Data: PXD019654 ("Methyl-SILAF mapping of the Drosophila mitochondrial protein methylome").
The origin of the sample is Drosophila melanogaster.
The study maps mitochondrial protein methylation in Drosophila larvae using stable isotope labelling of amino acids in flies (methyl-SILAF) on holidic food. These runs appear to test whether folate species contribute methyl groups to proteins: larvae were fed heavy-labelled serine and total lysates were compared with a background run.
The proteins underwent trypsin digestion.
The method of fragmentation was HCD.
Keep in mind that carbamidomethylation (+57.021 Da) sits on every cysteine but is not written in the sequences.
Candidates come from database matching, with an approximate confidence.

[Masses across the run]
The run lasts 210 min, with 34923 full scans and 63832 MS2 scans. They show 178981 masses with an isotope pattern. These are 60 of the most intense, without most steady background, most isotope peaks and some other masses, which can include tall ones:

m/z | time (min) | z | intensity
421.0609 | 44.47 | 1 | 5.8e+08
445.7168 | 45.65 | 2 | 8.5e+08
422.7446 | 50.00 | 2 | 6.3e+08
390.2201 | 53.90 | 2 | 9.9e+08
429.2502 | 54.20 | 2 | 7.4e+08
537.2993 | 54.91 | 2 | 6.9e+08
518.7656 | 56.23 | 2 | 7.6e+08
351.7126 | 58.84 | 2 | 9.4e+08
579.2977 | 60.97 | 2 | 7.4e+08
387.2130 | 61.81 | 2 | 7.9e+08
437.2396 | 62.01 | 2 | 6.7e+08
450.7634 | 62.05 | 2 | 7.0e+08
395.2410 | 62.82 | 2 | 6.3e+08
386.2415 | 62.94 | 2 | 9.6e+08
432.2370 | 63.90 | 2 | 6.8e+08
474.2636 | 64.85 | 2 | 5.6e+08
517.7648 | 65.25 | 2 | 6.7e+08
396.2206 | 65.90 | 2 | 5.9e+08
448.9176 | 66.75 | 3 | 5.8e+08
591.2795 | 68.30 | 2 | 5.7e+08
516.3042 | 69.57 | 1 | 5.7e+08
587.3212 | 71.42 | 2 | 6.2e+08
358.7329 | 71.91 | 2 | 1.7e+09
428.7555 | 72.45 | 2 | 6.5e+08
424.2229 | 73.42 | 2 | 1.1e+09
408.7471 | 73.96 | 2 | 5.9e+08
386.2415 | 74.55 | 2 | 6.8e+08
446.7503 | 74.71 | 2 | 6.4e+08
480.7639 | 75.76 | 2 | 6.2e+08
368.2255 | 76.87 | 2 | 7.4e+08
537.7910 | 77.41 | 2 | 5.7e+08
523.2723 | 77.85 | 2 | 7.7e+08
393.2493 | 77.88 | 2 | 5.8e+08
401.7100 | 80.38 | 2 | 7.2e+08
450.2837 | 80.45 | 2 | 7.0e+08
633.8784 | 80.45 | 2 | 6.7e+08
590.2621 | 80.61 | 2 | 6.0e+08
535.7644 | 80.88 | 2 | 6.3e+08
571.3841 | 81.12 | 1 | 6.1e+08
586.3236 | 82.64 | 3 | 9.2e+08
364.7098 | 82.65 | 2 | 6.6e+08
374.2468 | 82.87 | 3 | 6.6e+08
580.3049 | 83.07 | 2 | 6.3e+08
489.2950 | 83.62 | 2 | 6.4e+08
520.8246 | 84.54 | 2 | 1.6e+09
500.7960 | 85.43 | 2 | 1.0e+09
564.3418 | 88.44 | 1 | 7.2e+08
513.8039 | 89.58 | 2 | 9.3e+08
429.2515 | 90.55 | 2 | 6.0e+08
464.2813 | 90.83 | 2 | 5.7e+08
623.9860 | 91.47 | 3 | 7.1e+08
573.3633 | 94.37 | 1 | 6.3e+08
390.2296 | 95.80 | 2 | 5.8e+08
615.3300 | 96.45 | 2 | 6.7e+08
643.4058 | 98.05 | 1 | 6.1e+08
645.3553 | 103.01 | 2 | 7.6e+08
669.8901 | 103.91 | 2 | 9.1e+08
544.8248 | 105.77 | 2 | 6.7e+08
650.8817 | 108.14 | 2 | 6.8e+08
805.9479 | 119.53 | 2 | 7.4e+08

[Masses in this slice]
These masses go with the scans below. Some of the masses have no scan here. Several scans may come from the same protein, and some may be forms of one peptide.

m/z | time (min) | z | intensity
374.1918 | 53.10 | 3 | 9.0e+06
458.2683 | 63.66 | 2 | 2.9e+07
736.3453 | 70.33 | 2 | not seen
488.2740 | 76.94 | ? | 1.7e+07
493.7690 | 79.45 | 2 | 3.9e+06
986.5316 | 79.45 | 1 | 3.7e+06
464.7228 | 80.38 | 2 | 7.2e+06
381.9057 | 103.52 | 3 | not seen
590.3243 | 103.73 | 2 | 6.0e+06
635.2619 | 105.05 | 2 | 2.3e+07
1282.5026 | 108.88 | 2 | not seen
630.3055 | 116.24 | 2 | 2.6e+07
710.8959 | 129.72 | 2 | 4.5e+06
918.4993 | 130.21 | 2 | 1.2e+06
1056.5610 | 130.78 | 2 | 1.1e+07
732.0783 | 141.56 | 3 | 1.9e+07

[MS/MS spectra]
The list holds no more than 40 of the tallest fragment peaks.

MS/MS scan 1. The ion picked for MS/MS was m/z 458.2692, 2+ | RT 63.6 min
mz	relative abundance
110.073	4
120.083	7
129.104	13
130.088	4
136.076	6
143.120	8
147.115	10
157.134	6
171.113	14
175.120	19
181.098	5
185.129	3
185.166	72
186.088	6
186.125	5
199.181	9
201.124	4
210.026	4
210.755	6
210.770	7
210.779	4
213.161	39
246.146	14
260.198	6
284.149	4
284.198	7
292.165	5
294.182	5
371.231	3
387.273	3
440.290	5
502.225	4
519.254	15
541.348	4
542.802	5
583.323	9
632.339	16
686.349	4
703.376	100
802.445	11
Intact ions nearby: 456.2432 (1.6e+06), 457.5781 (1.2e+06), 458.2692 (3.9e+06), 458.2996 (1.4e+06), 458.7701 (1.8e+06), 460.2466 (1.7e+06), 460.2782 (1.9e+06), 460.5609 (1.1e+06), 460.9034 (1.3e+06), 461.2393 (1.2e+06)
Fragment matches: 175.120 (y1 +R) | 519.254 (y4 +NTE) | 632.339 (y5 +L) | 703.376 (y6 +A) | 802.445 (y7 +V) | 213.161 (b2 +LV) | 284.198 (b3 +A) | 502.225 (y4-NH3) | 686.349 (y6-NH3) | 185.166 (a2) | 143.120 (int(VA-CO)) | 157.134 (int(AL-CO)) | 171.113 (int(VA)) | 185.129 (int(AL))
Ranked matches:
* LVALNTER: 99%

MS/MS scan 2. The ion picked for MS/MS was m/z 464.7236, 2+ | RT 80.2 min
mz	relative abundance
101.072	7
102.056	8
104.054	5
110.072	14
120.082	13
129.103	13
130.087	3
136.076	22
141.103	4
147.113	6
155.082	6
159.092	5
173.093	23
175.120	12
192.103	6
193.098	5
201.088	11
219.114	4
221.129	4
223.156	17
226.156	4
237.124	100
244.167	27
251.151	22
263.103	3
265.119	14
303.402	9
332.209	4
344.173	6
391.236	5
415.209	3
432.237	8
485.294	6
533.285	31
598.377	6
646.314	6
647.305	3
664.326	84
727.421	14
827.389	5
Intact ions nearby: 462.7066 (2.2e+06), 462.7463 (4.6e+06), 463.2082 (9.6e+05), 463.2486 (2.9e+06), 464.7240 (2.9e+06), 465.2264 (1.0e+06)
Fragment matches: 175.120 (y1 +R) | 432.237 (y3 +AW) | 533.285 (y4 +T) | 664.326 (y5 +M) | 827.389 (y6 +Y) | 265.119 (b2 +TY) | 344.173 (y2-NH3) | 415.209 (y3-NH3) | 646.314 (y5-H2O) | 647.305 (y5-NH3) | 237.124 (a2) | 155.082 (int(TA-H2O)) | 173.093 (int(TA)) | 104.054 (imm M) | 136.076 (imm Y) | 159.092 (imm W)
Ranked matches:
* TYMTAWR: 99%

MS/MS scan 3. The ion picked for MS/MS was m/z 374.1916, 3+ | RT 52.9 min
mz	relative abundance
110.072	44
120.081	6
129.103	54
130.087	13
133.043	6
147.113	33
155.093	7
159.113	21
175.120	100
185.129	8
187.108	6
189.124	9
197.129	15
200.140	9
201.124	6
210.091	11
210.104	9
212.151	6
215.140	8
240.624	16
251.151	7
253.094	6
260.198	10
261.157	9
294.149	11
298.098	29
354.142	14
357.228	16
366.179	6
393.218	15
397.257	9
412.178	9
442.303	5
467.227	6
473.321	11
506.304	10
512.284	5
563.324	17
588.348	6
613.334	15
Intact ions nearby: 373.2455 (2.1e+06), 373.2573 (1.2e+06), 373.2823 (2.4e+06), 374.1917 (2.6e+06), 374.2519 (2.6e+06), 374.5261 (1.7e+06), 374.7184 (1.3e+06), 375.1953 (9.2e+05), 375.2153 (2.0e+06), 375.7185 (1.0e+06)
Fragment matches: 147.113 (y1 +K) | 260.198 (y2 +L) | 397.257 (y3 +H) | 512.284 (y4 +D) | 613.334 (y5 +T) | 298.098 (b2 +HC) | 129.103 (y1-H2O) | 130.087 (y1-NH3) | 354.142 (int(TDH)) | 366.179 (int(DHL)) | 467.227 (int(ITDH)) | 110.072 (imm H) | 133.043 (imm C(cam))
Ranked matches:
* HCPITDHLK: 99%

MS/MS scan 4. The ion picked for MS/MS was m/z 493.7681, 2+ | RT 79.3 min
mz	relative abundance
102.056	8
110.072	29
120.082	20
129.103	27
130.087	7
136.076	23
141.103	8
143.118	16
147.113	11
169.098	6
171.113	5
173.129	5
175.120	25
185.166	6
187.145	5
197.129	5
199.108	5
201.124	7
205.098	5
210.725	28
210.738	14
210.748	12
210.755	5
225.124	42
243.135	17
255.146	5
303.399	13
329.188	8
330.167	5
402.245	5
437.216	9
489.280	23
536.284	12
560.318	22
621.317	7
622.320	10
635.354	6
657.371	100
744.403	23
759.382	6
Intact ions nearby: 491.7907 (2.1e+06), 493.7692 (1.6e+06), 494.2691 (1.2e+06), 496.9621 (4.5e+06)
Fragment matches: 175.120 (y1 +R) | 402.245 (y4 +GIG) | 489.280 (y5 +S) | 560.318 (y6 +A) | 657.371 (y7 +P) | 329.188 (y7^2) | 744.403 (y8 +S) | 243.135 (b2 +(+42.01)-SL) | 330.167 (b3 +S) | 225.124 (b2-H2O) | 102.056 (a1) | 141.103 (int(PA-CO)) | 143.118 (int(GI-CO)) | 169.098 (int(PA)) | 171.113 (int(GI)) | 173.129 (int(LS-CO)) | 201.124 (int(LS))
Ranked matches:
* (+42.01)-SLSPASGIGR: 99%

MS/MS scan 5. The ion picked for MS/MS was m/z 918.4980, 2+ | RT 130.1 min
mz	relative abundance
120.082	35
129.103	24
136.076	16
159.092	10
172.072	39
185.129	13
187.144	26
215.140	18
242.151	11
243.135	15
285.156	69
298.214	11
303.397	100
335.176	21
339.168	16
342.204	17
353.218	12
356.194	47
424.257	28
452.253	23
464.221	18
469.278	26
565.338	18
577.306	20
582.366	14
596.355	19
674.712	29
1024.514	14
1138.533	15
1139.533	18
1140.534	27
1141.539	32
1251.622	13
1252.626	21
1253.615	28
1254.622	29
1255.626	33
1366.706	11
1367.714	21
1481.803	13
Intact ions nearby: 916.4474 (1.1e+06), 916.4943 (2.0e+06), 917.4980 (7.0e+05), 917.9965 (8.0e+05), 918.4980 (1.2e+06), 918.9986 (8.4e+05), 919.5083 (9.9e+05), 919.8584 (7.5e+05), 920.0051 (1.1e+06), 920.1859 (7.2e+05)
Fragment matches: 1024.514 (y9) | 1139.533 (y10 +D) | 1366.706 (y12 +VK) | 356.194 (b3 +VQQ) | 469.278 (b4 +L) | 339.168 (b3-NH3) | 452.253 (b4-NH3) | 120.082 (imm F) | 1140.534 (y10 13C) | 1141.539 (y10 13C2) | 1367.714 (y12 13C)
Ranked matches:
* VQQLVKDFFGGKEPSR via the M+1 peak: 70%

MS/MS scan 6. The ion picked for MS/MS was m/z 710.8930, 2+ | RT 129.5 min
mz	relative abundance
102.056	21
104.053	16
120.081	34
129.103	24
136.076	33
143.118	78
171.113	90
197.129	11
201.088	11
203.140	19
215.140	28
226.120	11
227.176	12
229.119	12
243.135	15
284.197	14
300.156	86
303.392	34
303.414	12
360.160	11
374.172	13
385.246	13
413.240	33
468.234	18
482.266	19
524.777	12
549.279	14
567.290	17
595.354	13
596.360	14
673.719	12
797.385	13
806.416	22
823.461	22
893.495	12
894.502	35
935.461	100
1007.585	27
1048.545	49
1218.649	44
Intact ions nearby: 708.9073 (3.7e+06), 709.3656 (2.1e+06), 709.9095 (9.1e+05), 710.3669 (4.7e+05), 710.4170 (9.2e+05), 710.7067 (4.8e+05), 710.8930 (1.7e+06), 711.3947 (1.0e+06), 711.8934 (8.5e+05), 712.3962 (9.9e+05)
Fragment matches: 203.140 (y2 +IA) | 567.290 (b6) | 806.416 (b9 +PAA) | 935.461 (b10 +E) | 468.234 (b10^2) | 1048.545 (b11 +L) | 524.777 (b11^2) | 1218.649 (b13 +LG) | 549.279 (b6-H2O) | 284.197 (int(LLG)) | 413.240 (int(ELLG)) | 102.056 (imm E)
Ranked matches:
* GAHLSTPAAELLGIA: 80%

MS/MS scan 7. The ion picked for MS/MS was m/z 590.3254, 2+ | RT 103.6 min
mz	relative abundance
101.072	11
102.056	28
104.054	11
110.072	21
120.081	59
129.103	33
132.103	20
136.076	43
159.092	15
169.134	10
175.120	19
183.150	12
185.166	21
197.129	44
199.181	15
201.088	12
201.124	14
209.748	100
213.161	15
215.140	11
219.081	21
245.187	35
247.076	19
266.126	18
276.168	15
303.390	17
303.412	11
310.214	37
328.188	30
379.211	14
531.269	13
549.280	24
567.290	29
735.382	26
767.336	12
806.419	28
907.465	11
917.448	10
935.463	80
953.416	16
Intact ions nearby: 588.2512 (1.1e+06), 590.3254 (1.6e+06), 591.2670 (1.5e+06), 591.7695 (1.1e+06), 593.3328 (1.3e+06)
Fragment matches: 132.103 (y1 +L) | 245.187 (y2 +L) | 266.126 (b3 +GAH) | 379.211 (b4 +L) | 567.290 (b6 +ST) | 735.382 (b8 +PA) | 806.419 (b9 +A) | 935.463 (b10 +E) | 549.280 (b6-H2O) | 917.448 (b10-H2O) | 101.072 (a2) | 907.465 (a10) | 102.056 (imm E) | 110.072 (imm H)
Ranked matches:
* GAHLSTPAAELL: 99%

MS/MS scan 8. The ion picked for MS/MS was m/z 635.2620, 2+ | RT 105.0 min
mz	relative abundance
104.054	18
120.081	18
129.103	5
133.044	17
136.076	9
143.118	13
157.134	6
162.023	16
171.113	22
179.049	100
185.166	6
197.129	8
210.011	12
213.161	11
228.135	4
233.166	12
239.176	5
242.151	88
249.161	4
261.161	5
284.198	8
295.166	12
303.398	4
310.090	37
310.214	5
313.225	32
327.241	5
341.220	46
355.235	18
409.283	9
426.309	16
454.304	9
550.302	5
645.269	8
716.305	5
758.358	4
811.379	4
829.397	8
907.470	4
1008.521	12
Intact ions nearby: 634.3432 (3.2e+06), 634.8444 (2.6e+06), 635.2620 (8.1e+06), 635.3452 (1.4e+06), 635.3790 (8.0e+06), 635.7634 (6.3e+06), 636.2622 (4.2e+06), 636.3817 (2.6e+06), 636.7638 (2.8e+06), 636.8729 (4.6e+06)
Fragment matches: none
Ranked matches: no reliable match

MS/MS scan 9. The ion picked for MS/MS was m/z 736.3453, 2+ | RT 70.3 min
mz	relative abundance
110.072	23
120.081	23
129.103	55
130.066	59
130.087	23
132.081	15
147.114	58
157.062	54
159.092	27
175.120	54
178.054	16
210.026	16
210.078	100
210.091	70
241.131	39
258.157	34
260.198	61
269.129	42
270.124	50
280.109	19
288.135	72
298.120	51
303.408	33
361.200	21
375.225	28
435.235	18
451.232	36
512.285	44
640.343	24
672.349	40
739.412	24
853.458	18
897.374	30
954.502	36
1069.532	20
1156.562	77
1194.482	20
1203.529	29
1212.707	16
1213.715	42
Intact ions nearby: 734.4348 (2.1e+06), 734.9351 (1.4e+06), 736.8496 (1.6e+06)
Fragment matches: 147.114 (y1 +K) | 260.198 (y2 +I) | 375.225 (y3 +D) | 512.285 (y4 +H) | 640.343 (y5 +Q) | 739.412 (y6 +V) | 853.458 (y7 +N) | 954.502 (y8 +T) | 1069.532 (y9 +D) | 1156.562 (y10 +S) | 129.103 (y1-H2O) | 130.087 (y1-NH3) | 298.120 (b2-H2O) | 1194.482 (b10-H2O) | 288.135 (a2) | 110.072 (imm H) | 159.092 (imm W)
Ranked matches:
* EWSDTNVQHDIK: 99%

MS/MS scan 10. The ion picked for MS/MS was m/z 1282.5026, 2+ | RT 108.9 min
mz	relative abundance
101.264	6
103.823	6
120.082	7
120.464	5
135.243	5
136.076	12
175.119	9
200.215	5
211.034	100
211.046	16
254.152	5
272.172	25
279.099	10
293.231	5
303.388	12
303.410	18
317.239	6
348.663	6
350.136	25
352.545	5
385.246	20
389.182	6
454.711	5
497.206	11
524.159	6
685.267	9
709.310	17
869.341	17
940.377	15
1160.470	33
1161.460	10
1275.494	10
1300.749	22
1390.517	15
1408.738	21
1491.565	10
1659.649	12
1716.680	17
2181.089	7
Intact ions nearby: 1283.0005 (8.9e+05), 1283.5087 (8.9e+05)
Fragment matches: 175.119 (y1 +R) | 272.172 (y2 +P) | 709.310 (y5 +CYN) | 869.341 (y6 +C) | 940.377 (y7 +A) | 1160.470 (y9 +GY) | 1275.494 (y10 +D) | 1390.517 (y11 +D) | 1491.565 (y12 +T) | 1659.649 (y14 +PA) | 1716.680 (y15 +G) | 279.099 (b2 +YD) | 350.136 (b3 +A) | 497.206 (b4 +F) | 685.267 (b6 +MG) | 389.182 (int(YGPA)) | 120.082 (imm F) | 136.076 (imm Y)
Ranked matches:
* YDAFMGYGPATDDGYACCYNPR: 99%

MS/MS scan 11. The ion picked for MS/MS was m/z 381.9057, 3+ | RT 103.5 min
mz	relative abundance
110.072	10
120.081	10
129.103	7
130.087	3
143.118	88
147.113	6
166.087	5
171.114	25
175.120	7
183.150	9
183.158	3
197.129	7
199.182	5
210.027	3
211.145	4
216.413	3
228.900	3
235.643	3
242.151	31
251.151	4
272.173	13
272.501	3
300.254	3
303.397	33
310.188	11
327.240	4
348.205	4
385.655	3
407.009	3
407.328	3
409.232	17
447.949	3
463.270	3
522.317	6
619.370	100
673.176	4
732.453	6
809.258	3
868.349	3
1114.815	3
Fragment matches: 175.120 (y1 +R) | 272.173 (y2 +P) | 409.232 (y3 +H) | 522.317 (y4 +I) | 619.370 (y5 +P) | 310.188 (y5^2) | 732.453 (y6 +L) | 171.114 (b2 +GI) | 242.151 (b3 +A) | 143.118 (a2) | 183.150 (int(LP-CO)) | 211.145 (int(LP)) | 251.151 (int(IH)) | 348.205 (int(PIH)) | 110.072 (imm H)
Ranked matches:
* GIAGLLPIHPR: 99%

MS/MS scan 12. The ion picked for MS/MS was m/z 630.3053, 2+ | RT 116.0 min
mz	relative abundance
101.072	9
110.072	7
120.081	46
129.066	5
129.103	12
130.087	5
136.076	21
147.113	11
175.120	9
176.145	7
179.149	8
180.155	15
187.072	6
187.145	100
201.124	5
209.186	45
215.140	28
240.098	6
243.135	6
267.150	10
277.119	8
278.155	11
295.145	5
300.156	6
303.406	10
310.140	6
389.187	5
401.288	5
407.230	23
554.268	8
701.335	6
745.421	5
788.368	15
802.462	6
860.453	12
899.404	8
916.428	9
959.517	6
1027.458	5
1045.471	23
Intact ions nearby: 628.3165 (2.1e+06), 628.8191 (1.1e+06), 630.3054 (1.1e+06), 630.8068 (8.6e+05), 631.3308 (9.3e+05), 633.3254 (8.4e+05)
Fragment matches: 147.113 (y1 +K) | 278.155 (y2 +M) | 554.268 (y4 +FE) | 701.335 (y5 +F) | 788.368 (y6 +S) | 916.428 (y7 +Q) | 1045.471 (y8 +E) | 215.140 (b2 +TL) | 129.103 (y1-H2O) | 130.087 (y1-NH3) | 389.187 (y3-H2O) | 899.404 (y7-NH3) | 1027.458 (y8-H2O) | 187.145 (a2) | 243.135 (int(LE)) | 267.150 (int(FF-CO)) | 277.119 (int(FE)) | 295.145 (int(FF)) | 101.072 (imm Q) | 120.081 (imm F)
Ranked matches:
* TLEQSFFEMK: 99%

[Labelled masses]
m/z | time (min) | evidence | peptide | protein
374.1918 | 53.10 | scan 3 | HCPITDHLK | CRAT
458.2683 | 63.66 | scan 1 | LVALNTER | mRpS16
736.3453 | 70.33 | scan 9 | EWSDTNVQHDIK | Hsc70-3
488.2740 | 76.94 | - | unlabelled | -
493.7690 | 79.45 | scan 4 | (+42.01)-SLSPASGIGR | mRpS16
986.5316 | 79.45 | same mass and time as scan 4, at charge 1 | (+42.01)-SLSPASGIGR | mRpS16
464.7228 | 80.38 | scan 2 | TYMTAWR | mRpS16
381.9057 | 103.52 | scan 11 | GIAGLLPIHPR | mRpS16
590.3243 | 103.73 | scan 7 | GAHLSTPAAELL | mRpS16
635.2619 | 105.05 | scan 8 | unlabelled | -
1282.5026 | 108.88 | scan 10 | YDAFMGYGPATDDGYACCYNPR | CRAT
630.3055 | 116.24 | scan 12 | TLEQSFFEMK | CRAT
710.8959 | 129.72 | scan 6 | GAHLSTPAAELLGIA (uncertain) | mRpS16, if the peptide is right
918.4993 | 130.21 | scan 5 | VQQLVKDFFGGKEPSR via the M+1 peak (uncertain) | Hsc70-3, if the peptide is right
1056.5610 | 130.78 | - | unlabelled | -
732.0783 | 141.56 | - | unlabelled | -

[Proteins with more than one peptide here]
- Scans 1, 2, 4, 7 and 11: 5 peptides of Small ribosomal subunit protein bS16m (mRpS16, Q9V6Y3). These scans cover residues 2-11, 66-73 and 81-110 of its 129 residues. Scan 6 may belong here too.
- Scans 3, 10 and 12: 3 peptides of Carnitine O-Acetyl-Transferase, isoform A (CRAT, Q9VI16). These scans cover residues 593-614, 627-635 and 639-648 of its 662 residues.